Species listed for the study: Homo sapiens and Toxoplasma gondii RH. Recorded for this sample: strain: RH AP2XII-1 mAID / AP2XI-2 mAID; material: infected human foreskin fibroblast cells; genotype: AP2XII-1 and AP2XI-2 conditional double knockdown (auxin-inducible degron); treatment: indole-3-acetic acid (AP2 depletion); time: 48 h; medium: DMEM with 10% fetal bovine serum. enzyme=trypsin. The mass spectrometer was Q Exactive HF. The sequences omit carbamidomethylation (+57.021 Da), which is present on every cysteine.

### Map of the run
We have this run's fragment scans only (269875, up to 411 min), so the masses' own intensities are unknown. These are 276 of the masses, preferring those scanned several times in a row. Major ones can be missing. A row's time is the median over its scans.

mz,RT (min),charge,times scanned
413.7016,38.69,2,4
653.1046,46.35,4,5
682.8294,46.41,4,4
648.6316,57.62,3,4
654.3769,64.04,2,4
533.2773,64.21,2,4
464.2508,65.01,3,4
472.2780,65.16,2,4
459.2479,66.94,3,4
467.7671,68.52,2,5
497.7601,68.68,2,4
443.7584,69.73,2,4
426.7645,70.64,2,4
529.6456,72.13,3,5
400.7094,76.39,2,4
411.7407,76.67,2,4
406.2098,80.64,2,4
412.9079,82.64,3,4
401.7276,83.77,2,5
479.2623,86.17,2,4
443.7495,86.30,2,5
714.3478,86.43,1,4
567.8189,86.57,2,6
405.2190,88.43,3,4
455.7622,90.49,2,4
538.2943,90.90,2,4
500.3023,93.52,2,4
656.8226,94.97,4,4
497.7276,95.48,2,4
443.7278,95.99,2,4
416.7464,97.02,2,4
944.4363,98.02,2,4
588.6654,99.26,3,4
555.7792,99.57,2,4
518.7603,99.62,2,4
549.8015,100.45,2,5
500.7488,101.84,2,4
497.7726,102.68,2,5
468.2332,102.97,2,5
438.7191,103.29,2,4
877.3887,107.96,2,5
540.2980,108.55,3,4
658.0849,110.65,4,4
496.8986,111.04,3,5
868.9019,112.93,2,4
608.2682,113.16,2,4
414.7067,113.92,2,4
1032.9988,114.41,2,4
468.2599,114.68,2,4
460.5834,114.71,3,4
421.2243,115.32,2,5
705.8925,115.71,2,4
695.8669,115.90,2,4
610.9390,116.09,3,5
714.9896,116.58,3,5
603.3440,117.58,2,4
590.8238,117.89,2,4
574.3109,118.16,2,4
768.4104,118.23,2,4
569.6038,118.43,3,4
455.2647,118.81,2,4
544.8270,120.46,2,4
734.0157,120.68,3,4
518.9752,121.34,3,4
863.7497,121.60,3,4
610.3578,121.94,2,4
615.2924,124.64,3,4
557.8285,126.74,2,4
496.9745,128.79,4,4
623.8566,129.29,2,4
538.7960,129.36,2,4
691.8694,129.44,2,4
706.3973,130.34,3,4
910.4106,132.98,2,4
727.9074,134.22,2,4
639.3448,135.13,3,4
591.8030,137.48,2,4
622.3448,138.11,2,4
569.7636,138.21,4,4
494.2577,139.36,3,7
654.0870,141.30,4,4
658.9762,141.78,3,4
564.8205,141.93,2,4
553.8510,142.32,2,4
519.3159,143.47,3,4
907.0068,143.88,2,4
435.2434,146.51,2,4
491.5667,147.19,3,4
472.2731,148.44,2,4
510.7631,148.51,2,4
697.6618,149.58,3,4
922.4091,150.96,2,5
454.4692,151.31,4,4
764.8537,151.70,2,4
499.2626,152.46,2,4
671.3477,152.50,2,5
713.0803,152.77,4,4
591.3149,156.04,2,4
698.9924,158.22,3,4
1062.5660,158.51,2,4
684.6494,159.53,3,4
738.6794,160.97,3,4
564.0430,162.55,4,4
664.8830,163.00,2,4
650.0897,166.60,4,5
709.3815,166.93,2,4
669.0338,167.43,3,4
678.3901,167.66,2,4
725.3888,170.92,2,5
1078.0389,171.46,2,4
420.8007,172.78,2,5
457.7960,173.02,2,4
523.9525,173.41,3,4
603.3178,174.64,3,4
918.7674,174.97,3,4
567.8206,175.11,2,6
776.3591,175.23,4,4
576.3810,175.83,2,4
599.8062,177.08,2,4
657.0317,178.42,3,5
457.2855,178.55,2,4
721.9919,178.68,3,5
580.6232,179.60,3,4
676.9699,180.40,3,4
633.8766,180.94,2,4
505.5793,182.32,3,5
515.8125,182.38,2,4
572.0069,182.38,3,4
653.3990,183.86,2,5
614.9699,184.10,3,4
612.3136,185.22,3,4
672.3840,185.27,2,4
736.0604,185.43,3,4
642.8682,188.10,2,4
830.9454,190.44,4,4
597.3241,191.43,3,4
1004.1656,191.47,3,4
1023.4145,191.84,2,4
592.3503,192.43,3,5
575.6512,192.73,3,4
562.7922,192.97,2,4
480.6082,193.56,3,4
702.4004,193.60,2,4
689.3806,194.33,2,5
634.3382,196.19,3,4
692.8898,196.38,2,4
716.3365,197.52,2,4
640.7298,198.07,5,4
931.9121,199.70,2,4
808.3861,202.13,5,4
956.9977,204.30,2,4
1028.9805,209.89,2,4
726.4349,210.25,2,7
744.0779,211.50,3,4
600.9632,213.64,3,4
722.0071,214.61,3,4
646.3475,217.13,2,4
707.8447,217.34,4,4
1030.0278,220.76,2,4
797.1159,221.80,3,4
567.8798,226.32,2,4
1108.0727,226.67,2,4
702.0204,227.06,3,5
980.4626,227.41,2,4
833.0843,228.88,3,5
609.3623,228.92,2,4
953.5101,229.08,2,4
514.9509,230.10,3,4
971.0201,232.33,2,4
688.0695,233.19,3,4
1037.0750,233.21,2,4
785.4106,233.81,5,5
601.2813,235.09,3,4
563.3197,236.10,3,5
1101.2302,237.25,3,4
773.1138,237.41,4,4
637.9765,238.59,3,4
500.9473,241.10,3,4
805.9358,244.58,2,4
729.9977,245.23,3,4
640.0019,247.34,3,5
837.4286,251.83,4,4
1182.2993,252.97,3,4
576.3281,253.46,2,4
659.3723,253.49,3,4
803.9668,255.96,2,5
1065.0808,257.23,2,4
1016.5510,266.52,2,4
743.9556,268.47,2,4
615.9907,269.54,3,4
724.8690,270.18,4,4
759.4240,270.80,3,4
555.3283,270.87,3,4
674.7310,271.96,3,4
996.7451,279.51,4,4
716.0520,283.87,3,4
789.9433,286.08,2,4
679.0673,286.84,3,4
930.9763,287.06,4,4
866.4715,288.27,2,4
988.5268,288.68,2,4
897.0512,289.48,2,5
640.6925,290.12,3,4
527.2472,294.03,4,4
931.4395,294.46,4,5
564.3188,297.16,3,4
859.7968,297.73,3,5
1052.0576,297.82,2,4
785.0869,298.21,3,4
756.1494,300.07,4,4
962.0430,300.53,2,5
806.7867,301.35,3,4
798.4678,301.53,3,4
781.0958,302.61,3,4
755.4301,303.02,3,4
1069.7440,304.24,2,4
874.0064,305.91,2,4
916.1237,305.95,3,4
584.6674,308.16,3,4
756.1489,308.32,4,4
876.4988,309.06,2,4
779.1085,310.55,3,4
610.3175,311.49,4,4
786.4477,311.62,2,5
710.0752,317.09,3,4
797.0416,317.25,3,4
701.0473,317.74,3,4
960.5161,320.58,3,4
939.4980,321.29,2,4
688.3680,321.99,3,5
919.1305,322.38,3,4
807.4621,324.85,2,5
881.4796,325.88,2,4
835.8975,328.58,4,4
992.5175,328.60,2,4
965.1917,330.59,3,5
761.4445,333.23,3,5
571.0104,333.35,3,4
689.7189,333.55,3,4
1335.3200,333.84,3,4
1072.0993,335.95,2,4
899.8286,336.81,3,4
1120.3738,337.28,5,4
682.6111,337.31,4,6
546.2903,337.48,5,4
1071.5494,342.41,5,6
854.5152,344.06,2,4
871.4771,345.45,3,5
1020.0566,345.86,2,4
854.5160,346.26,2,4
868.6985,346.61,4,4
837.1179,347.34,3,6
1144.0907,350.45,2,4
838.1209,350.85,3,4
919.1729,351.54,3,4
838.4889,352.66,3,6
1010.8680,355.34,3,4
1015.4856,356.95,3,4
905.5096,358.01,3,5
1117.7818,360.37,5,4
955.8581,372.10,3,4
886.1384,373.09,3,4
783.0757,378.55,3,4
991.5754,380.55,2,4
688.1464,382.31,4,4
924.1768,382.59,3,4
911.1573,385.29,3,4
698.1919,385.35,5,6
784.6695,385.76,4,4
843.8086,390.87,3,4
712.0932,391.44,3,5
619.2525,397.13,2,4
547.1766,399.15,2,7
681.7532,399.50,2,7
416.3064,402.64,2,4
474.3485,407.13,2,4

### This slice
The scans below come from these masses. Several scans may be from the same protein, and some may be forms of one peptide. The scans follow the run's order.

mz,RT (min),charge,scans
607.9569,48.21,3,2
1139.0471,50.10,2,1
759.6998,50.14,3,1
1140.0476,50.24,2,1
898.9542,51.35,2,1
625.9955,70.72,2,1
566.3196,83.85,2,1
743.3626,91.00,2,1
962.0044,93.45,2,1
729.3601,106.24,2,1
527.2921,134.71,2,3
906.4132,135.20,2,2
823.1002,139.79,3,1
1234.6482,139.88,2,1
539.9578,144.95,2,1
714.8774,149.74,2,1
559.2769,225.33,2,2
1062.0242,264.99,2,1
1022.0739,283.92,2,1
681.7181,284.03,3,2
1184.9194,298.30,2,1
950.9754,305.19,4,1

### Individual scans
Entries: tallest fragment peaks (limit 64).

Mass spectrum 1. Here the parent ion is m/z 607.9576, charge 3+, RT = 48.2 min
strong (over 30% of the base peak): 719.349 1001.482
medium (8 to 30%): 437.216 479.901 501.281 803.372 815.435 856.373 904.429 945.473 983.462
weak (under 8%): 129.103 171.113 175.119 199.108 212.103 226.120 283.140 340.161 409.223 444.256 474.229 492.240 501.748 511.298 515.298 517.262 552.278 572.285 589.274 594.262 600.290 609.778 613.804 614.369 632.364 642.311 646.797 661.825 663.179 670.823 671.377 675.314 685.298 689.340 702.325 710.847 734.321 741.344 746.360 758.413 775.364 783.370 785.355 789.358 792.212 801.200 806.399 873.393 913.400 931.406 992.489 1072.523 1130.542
Possible peptides:
1. DAPTPGGPGAPTGGHGSFNK [very strong]
Fragment assignments: y10 at 1001.48, y16++ at 719.35, y9 at 904.43, int. PGGPGA at 437.22, y13++ at 613.80, y14++ at 642.31, y11 at 1072.52, y5 at 552.28, int. PT-CO at 171.11, int. PT at 199.11, y10-H2O++ at 492.24, y15++ at 670.82, y7 at 746.36, y1-H2O at 129.10, int. GPGA at 283.14, b8-H2O at 675.31, y6 at 689.34, int. PGA at 226.12, int. PGG at 212.10

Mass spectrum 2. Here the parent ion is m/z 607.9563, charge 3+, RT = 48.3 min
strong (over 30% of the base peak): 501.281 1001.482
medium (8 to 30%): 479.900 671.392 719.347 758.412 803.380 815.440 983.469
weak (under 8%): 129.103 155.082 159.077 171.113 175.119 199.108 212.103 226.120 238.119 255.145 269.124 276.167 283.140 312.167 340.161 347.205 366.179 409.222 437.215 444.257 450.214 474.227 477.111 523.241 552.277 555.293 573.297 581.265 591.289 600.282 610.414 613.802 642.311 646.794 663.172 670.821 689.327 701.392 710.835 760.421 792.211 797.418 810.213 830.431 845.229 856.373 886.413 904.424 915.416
The same precursor as scan 1 and at about the same time. Recurring here: that scan's y5, y9, y10, y13++, y14++, y15++ and y16++.
Possible peptides:
1. DAPTPGGPGAPTGGHGSFNK [strong]
Fragment assignments: y10 at 1001.48, y16++ at 719.35, y10-H2O at 983.47, y8 at 803.38, y13++ at 613.80, y9 at 904.42, int. PGGPGA at 437.22, y15++ at 670.82, y16-NH3++ at 710.84, y5 at 552.28, y9-H2O at 886.41, int. PT at 199.11, y14++ at 642.31, int. PT-CO at 171.11, int. GPGA at 283.14, int. PGG at 212.10, int. PGGPG at 366.18, int. PGA at 226.12, y1-H2O at 129.10, int. PG at 155.08, a2 at 159.08, int. GGPG at 269.12

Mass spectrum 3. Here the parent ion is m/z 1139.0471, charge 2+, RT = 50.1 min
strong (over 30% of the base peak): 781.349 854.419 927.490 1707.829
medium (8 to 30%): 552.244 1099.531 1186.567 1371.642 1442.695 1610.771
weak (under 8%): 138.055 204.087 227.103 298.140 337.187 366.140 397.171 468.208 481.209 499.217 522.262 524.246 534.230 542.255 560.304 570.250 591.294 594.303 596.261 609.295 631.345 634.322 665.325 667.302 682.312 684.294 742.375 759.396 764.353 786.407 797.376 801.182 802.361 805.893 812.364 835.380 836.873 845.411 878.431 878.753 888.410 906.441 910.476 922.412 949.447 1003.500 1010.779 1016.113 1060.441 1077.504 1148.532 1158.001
Possible peptides:
1. GAGSPEAPPAAGGASGDPAQAGQEVK [strong]
Fragment assignments: y19++ at 854.42, y19 at 1707.83, y9 at 927.49, y18 at 1610.77, y15 at 1371.64, y12 at 1186.57, y16 at 1442.70, y11 at 1099.53, b7-H2O at 552.24, b7 at 570.25, y6 at 631.35, y18++ at 805.89, y7 at 759.40, y19-H2O++ at 845.41, y5 at 560.30, b11 at 906.44, int. PEA at 298.14, y9-NH3 at 910.48, b9 at 764.35, b11-H2O at 888.41, b10 at 835.38, a11 at 878.43, y18-NH3++ at 797.38, y7-NH3 at 742.38, int. PE at 227.10, b8 at 667.30, a7 at 542.26, b6-H2O at 481.21, b6 at 499.22, int. APPA at 337.19

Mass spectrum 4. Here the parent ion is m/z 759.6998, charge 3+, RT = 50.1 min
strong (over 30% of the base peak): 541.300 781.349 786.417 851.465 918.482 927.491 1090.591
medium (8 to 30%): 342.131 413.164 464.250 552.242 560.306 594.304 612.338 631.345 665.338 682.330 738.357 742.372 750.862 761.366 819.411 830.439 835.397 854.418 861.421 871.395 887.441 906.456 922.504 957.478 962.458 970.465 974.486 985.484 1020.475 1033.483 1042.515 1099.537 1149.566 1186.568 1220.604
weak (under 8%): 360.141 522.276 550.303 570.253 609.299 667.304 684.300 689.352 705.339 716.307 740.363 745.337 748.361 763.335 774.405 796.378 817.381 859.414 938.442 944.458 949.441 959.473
Same neutral mass as scan 3, in a different charge state and at about the same time. Shared peaks include that scan's b8, b10, y5, y6, y9, y11, y12 and y19++.
Possible peptides:
1. GAGSPEAPPAAGGASGDPAQAGQEVK [strong]
Fragment assignments: y9 at 927.49, y12 at 1186.57, y19++ at 854.42, y11 at 1099.54, y6 at 631.35, b13 at 1020.48, y7-NH3 at 742.37, y8 at 830.44, y10 at 1042.52, y9++ at 464.25, b10 at 835.40, y5 at 560.31, b7-H2O at 552.24, b7 at 570.25, b10-H2O at 817.38, b8 at 667.30, y17-H2O++ at 748.36

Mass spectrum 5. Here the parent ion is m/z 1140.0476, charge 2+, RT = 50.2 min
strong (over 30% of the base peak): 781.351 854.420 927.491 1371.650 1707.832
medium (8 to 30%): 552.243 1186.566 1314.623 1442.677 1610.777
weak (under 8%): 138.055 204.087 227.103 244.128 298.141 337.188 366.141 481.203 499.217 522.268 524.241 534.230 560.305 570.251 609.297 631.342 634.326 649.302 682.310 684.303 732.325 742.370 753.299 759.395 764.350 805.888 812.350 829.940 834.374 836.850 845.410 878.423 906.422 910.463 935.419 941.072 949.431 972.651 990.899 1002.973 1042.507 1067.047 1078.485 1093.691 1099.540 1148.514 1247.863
Possible peptides:
1. GAGSPEAPPAAGGASGDPAQAGQEVK selected as M+2 [very strong]
Fragment assignments: y19++ at 854.42, y19 at 1707.83, y9 at 927.49, y15 at 1371.65, y18 at 1610.78, y16 at 1442.68, y12 at 1186.57, b7-H2O at 552.24, y14 at 1314.62, y6 at 631.34, b7 at 570.25, y19-H2O++ at 845.41, b11 at 906.42, y11 at 1099.54, y22++ at 1002.97, y18++ at 805.89, y5 at 560.31, y7 at 759.40, y9-NH3 at 910.46, int. PEA at 298.14, y10 at 1042.51, b9 at 764.35, int. APPA at 337.19, b6 at 499.22, y7-NH3 at 742.37, b6-H2O at 481.20, int. PE at 227.10, b8-H2O at 649.30

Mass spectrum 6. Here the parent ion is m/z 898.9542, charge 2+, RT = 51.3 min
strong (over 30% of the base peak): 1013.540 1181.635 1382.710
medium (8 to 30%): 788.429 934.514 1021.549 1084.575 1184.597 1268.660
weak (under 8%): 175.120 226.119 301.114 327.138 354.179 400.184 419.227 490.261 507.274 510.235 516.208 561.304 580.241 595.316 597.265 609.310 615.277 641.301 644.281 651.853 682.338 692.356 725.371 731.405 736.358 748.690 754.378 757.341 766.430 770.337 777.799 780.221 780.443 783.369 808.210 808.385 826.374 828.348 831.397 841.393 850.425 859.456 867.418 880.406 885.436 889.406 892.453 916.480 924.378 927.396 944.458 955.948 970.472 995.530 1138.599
Possible peptides:
1. GAVGDQSPAPGAGGLAASGGAK selected as M+1 [very strong]
Fragment assignments: y13 at 1013.54, y15 at 1181.64, y16 at 1268.66, y14 at 1084.58, y10 at 788.43, y13++ at 507.27, y7 at 561.30, y12 at 916.48, y11 at 859.46, y6 at 490.26, b7-H2O at 597.27, y9 at 731.41, b10 at 880.41, y13-H2O at 995.53, b9 at 783.37, y5 at 419.23, b7 at 615.28, b5 at 400.18, int. APG at 226.12, b6-H2O at 510.24, int. GDQ at 301.11

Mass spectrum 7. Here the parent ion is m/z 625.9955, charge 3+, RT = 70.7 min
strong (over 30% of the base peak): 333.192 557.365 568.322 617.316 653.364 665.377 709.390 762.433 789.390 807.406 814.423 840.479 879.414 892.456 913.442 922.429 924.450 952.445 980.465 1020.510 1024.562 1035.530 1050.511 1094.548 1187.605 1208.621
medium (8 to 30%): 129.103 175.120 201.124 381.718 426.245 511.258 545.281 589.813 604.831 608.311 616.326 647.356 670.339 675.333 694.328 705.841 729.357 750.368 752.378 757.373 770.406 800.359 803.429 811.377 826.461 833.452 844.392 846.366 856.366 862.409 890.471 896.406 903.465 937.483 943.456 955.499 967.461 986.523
Possible peptides:
1. VAWKPESDLSPPPAPQR selected as M+1 [strong]
Fragment assignments: y6 at 665.38, y7 at 762.43, y5 at 568.32, b8 at 913.44, y6++ at 333.19, y7++ at 381.72, y1 at 175.12

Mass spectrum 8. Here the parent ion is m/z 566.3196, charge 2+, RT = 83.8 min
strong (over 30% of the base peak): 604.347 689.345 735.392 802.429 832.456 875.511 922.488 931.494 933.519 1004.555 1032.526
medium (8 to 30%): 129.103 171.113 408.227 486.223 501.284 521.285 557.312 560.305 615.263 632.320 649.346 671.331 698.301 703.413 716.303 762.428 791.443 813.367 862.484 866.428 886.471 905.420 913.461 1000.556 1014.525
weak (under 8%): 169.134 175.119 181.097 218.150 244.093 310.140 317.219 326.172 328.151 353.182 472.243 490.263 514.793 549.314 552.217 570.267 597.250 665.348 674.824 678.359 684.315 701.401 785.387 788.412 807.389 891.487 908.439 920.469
Possible peptides:
1. QQLLQQFAR [strong]
Fragment assignments: y7 at 875.51, y6 at 762.43, y5 at 649.35, b7 at 886.47, prec-H2O++ at 557.31, y5-NH3 at 632.32, y4 at 521.29, y1 at 175.12, b3-NH3 at 353.18
Apparently also in the isolation window: TPVEVPVGGFK [z=2] - y4 at 408.23, y6 at 604.35, y7 at 703.41, y8 at 832.46

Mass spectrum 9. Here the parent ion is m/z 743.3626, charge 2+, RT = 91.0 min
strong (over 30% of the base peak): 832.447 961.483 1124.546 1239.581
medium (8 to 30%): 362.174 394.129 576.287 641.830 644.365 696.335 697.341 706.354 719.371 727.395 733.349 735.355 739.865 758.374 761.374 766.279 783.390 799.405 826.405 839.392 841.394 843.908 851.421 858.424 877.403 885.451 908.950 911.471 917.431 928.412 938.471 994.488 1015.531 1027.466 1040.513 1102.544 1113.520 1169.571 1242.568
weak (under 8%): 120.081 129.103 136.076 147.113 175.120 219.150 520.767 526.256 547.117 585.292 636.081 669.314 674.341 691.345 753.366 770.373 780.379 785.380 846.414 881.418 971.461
Possible peptides:
1. VFDYEGEEIASVK [strong]
Fragment assignments: y11 at 1239.58, y10 at 1124.55, y8 at 832.45, y9 at 961.48, b3 at 362.17, a2 at 219.15, Imm-F at 120.08, Imm-Y at 136.08, y1-H2O at 129.10, y1 at 147.11

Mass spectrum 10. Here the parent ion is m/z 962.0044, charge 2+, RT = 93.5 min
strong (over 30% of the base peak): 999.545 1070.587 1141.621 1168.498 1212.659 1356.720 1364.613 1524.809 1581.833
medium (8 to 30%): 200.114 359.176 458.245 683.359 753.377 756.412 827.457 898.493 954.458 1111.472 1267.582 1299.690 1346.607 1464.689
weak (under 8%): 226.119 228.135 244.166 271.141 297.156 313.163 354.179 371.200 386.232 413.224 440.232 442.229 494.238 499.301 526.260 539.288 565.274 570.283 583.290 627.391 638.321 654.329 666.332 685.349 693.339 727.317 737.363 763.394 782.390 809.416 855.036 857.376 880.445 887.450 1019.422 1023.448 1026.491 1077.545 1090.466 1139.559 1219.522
Possible peptides:
1. GAAAAGPAGSAAATAAEGALAAPK [very strong]
Fragment assignments: y18 at 1524.81, y16 at 1356.72, y13 at 1141.62, y19 at 1581.83, y12 at 1070.59, y11 at 999.55, y14 at 1212.66, y10 at 898.49, y15 at 1299.69, y9 at 827.46, y8 at 756.41, y7 at 627.39, b11 at 782.39, y2 at 244.17, int. AAGP at 297.16, int. AGP at 226.12, b4 at 271.14, b10-H2O at 693.34
Apparently also in the isolation window: QVMVVPVGPTCDEYAQK [z=2] - b2 at 228.14, b3 at 359.18, b4 at 458.25, y9 at 1111.47, y10 at 1168.50, y12 at 1364.61

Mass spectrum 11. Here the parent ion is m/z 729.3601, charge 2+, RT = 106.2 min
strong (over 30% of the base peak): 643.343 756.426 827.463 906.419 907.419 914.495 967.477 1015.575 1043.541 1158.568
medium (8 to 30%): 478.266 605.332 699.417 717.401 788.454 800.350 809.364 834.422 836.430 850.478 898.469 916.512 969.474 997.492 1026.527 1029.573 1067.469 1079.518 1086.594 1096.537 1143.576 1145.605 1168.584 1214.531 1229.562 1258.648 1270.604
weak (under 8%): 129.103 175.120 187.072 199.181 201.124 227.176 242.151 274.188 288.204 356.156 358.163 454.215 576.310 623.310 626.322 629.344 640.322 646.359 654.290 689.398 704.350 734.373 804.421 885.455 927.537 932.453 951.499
Possible peptides:
1. GELDESALPEELR [very strong]
Fragment assignments: y8 at 914.50, y5 at 643.34, y10 at 1158.57, y9 at 1043.54, y6 at 756.43, y7 at 827.46, y1 at 175.12, y5-NH3 at 626.32, y2 at 288.20, int. ELD at 358.16, b2 at 187.07

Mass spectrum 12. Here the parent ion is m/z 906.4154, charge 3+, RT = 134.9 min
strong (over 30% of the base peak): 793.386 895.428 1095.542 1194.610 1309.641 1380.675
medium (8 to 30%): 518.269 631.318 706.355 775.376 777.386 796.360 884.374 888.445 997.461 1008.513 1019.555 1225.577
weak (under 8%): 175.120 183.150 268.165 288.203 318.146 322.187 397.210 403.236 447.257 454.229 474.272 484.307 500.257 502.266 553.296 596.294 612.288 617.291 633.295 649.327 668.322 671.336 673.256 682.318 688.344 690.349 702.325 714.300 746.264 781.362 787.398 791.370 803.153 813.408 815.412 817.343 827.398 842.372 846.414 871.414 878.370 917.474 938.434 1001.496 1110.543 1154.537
Possible peptides:
1. VYPAAPGGASTEAEEGAPQ(+0.98)AAESGSGQAR [weak]
2. VYPAAPGGASTEAEEGAPQAAESGSGQAR selected as M+1 [very weak]
3. APTSREGAGAPWSGNASGEEERSEER [very weak]
Fragment assignments (top candidate): y5 at 518.27, y8 at 791.37, b13-H2O at 1154.54, b5 at 502.27, y5-H2O at 500.26, y1 at 175.12, a5 at 474.27

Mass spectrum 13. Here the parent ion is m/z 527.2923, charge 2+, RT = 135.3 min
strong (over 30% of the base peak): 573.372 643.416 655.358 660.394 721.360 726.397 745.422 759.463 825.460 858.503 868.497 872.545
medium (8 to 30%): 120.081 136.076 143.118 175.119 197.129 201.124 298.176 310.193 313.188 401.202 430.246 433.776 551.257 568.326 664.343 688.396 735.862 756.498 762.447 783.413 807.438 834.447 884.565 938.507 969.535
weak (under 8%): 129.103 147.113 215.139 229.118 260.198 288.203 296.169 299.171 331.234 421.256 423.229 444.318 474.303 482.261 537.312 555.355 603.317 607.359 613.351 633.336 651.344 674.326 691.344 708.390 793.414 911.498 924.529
Possible peptides:
1. EVVASFFVR [very strong]
Fragment assignments: y7 at 825.46, y6 at 726.40, y5 at 655.36, y1 at 175.12, y4 at 568.33, a2 at 201.12, Imm-F at 120.08, y8 at 924.53, y3 at 421.26, y6-H2O at 708.39, b2 at 229.12
Apparently also in the isolation window: GIQIAQLALK [z=2] - y1 at 147.11, y2 at 260.20, b3 at 299.17, y3 at 331.23, y4 at 444.32, y6 at 643.42, y7 at 756.50, y8 at 884.57

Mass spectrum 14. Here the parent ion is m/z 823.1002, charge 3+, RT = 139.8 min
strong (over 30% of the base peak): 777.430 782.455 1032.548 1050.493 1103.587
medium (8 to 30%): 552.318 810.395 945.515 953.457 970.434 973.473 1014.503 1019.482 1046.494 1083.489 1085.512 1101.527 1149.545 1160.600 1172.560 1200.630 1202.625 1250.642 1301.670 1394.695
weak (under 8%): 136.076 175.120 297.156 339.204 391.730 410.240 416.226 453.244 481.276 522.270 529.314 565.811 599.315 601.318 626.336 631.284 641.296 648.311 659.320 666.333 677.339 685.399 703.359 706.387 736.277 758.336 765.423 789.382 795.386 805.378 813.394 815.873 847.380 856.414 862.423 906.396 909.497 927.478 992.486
Possible peptides:
1. APQIAAPGAPAQGSFASYPGVIGPSR [very strong]
Fragment assignments: y8 at 782.46, y10 at 1032.55, y11 at 1103.59, b9 at 777.43, b11 at 945.52, y14 at 1394.70, y12 at 1250.64, b6 at 552.32, b5 at 481.28, y4 at 416.23, y5 at 529.31, y7 at 685.40, int. PGAPAQ at 522.27, b3 at 297.16, b8 at 706.39, b4 at 410.24, Imm-Y at 136.08, y8-NH3 at 765.42, y8++ at 391.73, int. PQI at 339.20, y1 at 175.12

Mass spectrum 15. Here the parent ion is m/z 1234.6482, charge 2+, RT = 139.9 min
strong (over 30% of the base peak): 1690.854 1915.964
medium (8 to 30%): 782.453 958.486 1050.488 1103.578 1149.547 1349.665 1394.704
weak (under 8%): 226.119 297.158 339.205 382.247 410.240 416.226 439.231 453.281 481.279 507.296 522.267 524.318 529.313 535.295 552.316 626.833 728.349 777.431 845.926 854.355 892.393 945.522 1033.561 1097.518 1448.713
Possible peptides:
1. APQIAAPGAPAQGSFASYPGVIGPSR selected as M+1 [strong]
Fragment assignments: y20 at 1915.96, y17 at 1690.85, y14 at 1394.70, y8 at 782.45, y20++ at 958.49, y11 at 1103.58, b5 at 481.28, b11 at 945.52, b6 at 552.32, b4 at 410.24, b9 at 777.43, int. PQ at 226.12, int. PQI at 339.21, a6 at 524.32, y17++ at 845.93, b3 at 297.16, y4 at 416.23, a4 at 382.25, a5 at 453.28, int. PGAPAQ at 522.27, y5 at 529.31, b6-NH3 at 535.30

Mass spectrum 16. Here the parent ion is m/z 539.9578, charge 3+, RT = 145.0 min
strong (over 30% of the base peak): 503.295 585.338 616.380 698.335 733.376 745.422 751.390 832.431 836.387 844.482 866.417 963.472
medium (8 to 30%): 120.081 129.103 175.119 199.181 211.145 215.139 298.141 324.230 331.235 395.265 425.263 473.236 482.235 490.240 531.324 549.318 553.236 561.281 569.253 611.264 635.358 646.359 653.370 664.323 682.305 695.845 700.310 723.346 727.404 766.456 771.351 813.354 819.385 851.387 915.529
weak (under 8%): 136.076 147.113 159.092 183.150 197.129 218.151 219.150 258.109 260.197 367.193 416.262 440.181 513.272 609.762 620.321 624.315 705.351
Possible peptides:
1. SHAQEVAQLLDHLR selected as M+1 [weak]
Fragment assignments: b7 at 723.35, y1 at 175.12, y3 at 425.26, y6 at 766.46, y5 at 653.37, y5-H2O at 635.36, b5 at 553.24, b8 at 851.39

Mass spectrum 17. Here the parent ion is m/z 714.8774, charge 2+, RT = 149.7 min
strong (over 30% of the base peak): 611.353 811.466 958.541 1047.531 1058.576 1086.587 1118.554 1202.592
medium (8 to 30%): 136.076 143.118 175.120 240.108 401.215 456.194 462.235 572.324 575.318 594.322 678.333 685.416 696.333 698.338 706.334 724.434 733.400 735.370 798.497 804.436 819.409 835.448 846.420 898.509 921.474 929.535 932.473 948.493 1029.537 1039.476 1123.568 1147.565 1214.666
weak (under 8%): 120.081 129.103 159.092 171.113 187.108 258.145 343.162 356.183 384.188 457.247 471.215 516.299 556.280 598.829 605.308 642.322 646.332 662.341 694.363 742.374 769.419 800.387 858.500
Possible peptides:
1. DVQQFSLPLPER [very strong]
Fragment assignments: y8 at 958.54, y9 at 1086.59, y5 at 611.35, y7 at 811.47, y10 at 1214.67, y3 at 401.22, y6 at 724.43, y1 at 175.12, y5-NH3 at 594.32, Imm-F at 120.08, a2 at 187.11, b4 at 471.22, y3-NH3 at 384.19, b7-H2O at 800.39, b3 at 343.16, y10-H2O++ at 598.83

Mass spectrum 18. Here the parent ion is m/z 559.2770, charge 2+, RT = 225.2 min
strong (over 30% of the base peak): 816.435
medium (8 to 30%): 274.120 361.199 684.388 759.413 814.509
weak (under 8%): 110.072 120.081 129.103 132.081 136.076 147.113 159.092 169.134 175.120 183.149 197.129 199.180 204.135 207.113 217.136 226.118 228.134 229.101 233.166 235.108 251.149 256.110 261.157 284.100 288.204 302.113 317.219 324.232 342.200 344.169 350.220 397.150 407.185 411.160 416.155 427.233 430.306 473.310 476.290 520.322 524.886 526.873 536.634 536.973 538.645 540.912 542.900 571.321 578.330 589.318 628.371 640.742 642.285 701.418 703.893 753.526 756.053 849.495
Possible peptides:
1. DWGGLLDWR [very strong]
Fragment assignments: y7 at 816.44, y2 at 361.20, a2 at 274.12, y6 at 759.41, y5-H2O at 684.39, y1 at 175.12, y4 at 589.32, int. LLD at 342.20, int. GGL at 228.13, b2 at 302.11, b2-H2O at 284.10, Imm-W at 159.09, y2-NH3 at 344.17, b4 at 416.16

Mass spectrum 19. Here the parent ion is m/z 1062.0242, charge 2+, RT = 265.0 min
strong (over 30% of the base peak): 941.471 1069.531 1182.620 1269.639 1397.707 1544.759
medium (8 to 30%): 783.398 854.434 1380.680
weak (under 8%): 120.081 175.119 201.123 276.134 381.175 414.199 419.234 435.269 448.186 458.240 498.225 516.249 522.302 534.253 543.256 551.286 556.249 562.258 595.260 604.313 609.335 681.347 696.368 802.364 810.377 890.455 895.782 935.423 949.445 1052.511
Possible peptides:
1. LSGSSFFQSLQSASSSSLFR [very strong]
Fragment assignments: y12 at 1269.64, y14 at 1544.76, y10 at 1069.53, y9 at 941.47, y13 at 1397.71, y11 at 1182.62, y8 at 854.43, y13-NH3 at 1380.68, y7 at 783.40, y10-NH3 at 1052.51, y6 at 696.37, y5 at 609.34, y4 at 522.30, y1 at 175.12, b2 at 201.12, Imm-F at 120.08, b5-H2O at 414.20, y3 at 435.27, int. FQ at 276.13

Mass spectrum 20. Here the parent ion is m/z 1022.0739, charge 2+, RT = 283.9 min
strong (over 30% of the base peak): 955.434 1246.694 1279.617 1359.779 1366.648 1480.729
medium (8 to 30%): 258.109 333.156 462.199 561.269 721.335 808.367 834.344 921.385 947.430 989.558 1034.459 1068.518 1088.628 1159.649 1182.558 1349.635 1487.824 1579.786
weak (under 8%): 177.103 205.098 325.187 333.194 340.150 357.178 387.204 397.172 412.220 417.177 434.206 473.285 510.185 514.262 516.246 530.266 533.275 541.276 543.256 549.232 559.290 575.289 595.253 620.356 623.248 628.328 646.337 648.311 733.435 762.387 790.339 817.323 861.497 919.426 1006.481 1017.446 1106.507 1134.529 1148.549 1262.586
Possible peptides:
1. LGLGSQQLSAVQQLFLQGR [very strong]
Fragment assignments: y11 at 1246.69, y12 at 1359.78, y13 at 1487.82, y9 at 1088.63, y8 at 989.56, y10 at 1159.65, y7 at 861.50, y5 at 620.36, y4 at 473.29, y6 at 733.44
Apparently also in the isolation window: GFQEVISPNIFSCDLWK [z=2] - b2 at 205.10, b3 at 333.16, y2 at 333.19, b4 at 462.20, b5 at 561.27, y5 at 721.34, y6 at 808.37, y7 at 955.43, y8 at 1068.52, y9 at 1182.56, y10 at 1279.62, y11 at 1366.65

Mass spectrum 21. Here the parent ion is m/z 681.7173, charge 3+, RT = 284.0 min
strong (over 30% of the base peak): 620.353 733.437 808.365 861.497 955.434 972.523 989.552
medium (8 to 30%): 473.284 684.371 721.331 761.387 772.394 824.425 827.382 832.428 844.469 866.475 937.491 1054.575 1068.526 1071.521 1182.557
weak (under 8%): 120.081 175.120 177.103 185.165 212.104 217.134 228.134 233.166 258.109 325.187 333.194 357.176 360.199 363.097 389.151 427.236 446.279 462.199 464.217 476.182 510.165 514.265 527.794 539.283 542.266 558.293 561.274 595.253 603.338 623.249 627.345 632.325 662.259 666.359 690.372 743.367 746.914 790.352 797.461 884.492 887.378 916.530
Same neutral mass as scan 20, at another charge and at about the same time. Shared peaks include that scan's y4, y5, y6, y7 and y8.
Possible peptides:
1. LGLGSQQLSAVQQLFLQGR [very strong]
Fragment assignments: y5 at 620.35, y7 at 861.50, y6 at 733.44, y8 at 989.55, y8-NH3 at 972.52, b9-H2O at 866.48, y4 at 473.28, b7 at 684.37, y7-NH3 at 844.47, b9 at 884.49, Imm-F at 120.08, y3 at 360.20, b8 at 797.46, b7-H2O at 666.36, b6-NH3 at 539.28, y1 at 175.12, int. VQ at 228.13
Apparently also in the isolation window: GFQEVISPNIFSCDLWK [z=3] - y2 at 333.19, y3 at 446.28, b4 at 462.20, y5 at 721.33, b7 at 761.39, y6 at 808.37, y7 at 955.43, y8 at 1068.53, y9 at 1182.56

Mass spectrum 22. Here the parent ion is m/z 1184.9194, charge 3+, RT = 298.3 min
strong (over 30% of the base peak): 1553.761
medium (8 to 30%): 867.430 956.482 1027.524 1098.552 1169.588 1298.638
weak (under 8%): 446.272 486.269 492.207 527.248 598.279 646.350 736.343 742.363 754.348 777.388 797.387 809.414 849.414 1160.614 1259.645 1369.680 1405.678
Possible peptides:
1. SGGAAGGPAGALPFLQGAQSGSSAPSAEAAAFYAELASR selected as M+2 [strong]
Fragment assignments: y15 at 1553.76, y9 at 1027.52, b12 at 867.43, y11 at 1169.59, y8 at 956.48, y10 at 1098.55, y12 at 1298.64, y13 at 1369.68, y7 at 809.41, b11 at 754.35, b12-H2O at 849.41, y6 at 646.35, b11-H2O at 736.34, y15++ at 777.39, int. PFLQ at 486.27, int. PSAEAA at 527.25, y4 at 446.27

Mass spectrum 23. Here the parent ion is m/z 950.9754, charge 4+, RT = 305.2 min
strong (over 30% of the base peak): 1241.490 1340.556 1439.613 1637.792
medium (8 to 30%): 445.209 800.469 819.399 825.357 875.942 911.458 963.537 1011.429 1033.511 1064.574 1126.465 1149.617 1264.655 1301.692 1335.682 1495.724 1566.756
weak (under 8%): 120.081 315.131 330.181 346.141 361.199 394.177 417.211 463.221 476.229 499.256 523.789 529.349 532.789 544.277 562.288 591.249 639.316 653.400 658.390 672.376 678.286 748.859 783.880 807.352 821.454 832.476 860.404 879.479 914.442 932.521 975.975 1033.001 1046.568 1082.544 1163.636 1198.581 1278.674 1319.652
Possible peptides:
1. SGVKPLAFYTVDETEVNEALAACADAEKYEAALVR [very strong]
Fragment assignments: b15 at 1637.79, y14 at 1566.76, y13 at 1495.72, b8 at 800.47, y12 at 1335.68, y11 at 1264.66, y10 at 1149.62, b9 at 963.54, y17++ at 911.46, b15++ at 819.40, y19++ isotope at 1033.51, y16++ at 875.94, b10 at 1064.57, b7 at 653.40, y7 at 821.45, y14++ at 783.88, b10-H2O at 1046.57, y19++ at 1033.00, y18++ at 975.98, b20++ at 1082.54, b12 at 1278.67, b11 at 1163.64, y8-NH3 at 932.52, y5 at 529.35, int. NEA at 315.13, b10-H2O++ at 523.79, Imm-F at 120.08, b10++ at 532.79, y6 at 658.39

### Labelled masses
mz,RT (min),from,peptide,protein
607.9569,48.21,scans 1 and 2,DAPTPGGPGAPTGGHGSFNK,Eukaryotic translation initiation factor 2A (A0A7J6K7S0)
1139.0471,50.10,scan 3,GAGSPEAPPAAGGASGDPAQAGQEVK,Eukaryotic translation initiation factor 2A (A0A7J6K7S0)
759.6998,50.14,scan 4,GAGSPEAPPAAGGASGDPAQAGQEVK,Eukaryotic translation initiation factor 2A (A0A7J6K7S0)
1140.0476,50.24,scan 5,GAGSPEAPPAAGGASGDPAQAGQEVK selected as M+2,Eukaryotic translation initiation factor 2A (A0A7J6K7S0)
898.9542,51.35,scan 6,GAVGDQSPAPGAGGLAASGGAK selected as M+1,Eukaryotic translation initiation factor 2A (A0A7J6K7S0)
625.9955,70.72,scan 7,VAWKPESDLSPPPAPQR selected as M+1,Eukaryotic translation initiation factor 2A (A0A7J6K7S0)
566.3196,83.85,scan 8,QQLLQQFAR,Eukaryotic translation initiation factor 2A (A0A7J6K7S0)
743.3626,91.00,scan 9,VFDYEGEEIASVK,Eukaryotic translation initiation factor 2A (A0A7J6K7S0)
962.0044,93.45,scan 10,GAAAAGPAGSAAATAAEGALAAPK,Eukaryotic translation initiation factor 2A (A0A7J6K7S0)
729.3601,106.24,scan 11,GELDESALPEELR,Eukaryotic translation initiation factor 2A (A0A7J6K7S0)
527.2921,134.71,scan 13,EVVASFFVR,Eukaryotic translation initiation factor 2A (A0A7J6K7S0)
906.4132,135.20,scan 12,VYPAAPGGASTEAEEGAPQ(+0.98)AAESGSGQAR (only a guess),"Eukaryotic translation initiation factor 2A (A0A7J6K7S0), if the peptide is right"
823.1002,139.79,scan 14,APQIAAPGAPAQGSFASYPGVIGPSR,Eukaryotic translation initiation factor 2A (A0A7J6K7S0)
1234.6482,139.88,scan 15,APQIAAPGAPAQGSFASYPGVIGPSR selected as M+1,Eukaryotic translation initiation factor 2A (A0A7J6K7S0)
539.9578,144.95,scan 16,SHAQEVAQLLDHLR selected as M+1 (uncertain),"Eukaryotic translation initiation factor 2A (A0A7J6K7S0), if the peptide is right"
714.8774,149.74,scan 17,DVQQFSLPLPER,Eukaryotic translation initiation factor 2A (A0A7J6K7S0)
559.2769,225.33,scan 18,DWGGLLDWR,Eukaryotic translation initiation factor 2A (A0A7J6K7S0)
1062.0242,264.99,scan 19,LSGSSFFQSLQSASSSSLFR,Eukaryotic translation initiation factor 2A (A0A7J6K7S0)
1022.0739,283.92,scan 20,LGLGSQQLSAVQQLFLQGR,Eukaryotic translation initiation factor 2A (A0A7J6K7S0)
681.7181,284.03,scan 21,LGLGSQQLSAVQQLFLQGR,Eukaryotic translation initiation factor 2A (A0A7J6K7S0)
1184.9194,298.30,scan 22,SGGAAGGPAGALPFLQGAQSGSSAPSAEAAAFYAELASR selected as M+2,Eukaryotic translation initiation factor 2A (A0A7J6K7S0)
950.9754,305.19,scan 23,SGVKPLAFYTVDETEVNEALAACADAEKYEAALVR,Eukaryotic translation initiation factor 2A (A0A7J6K7S0)

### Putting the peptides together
- Scans 1, 2, 3, 4, 5, 6, 7, 8, 9, 10, 11, 13, 14, 15, 17, 18, 19, 20, 21, 22 and 23: 16 peptides of Eukaryotic translation initiation factor 2A (TGRH88_034880, A0A7J6K7S0, Toxoplasma gondii). These scans cover residues 16-41, 161-172, 226-234, 412-446, 674-686, 693-709, 737-749, 760-783, 788-796, 840-861, 981-1045, 1065-1084, 1168-1206 and 1225-1233 of its 1821 residues. Scans 12 and 16 may belong here too.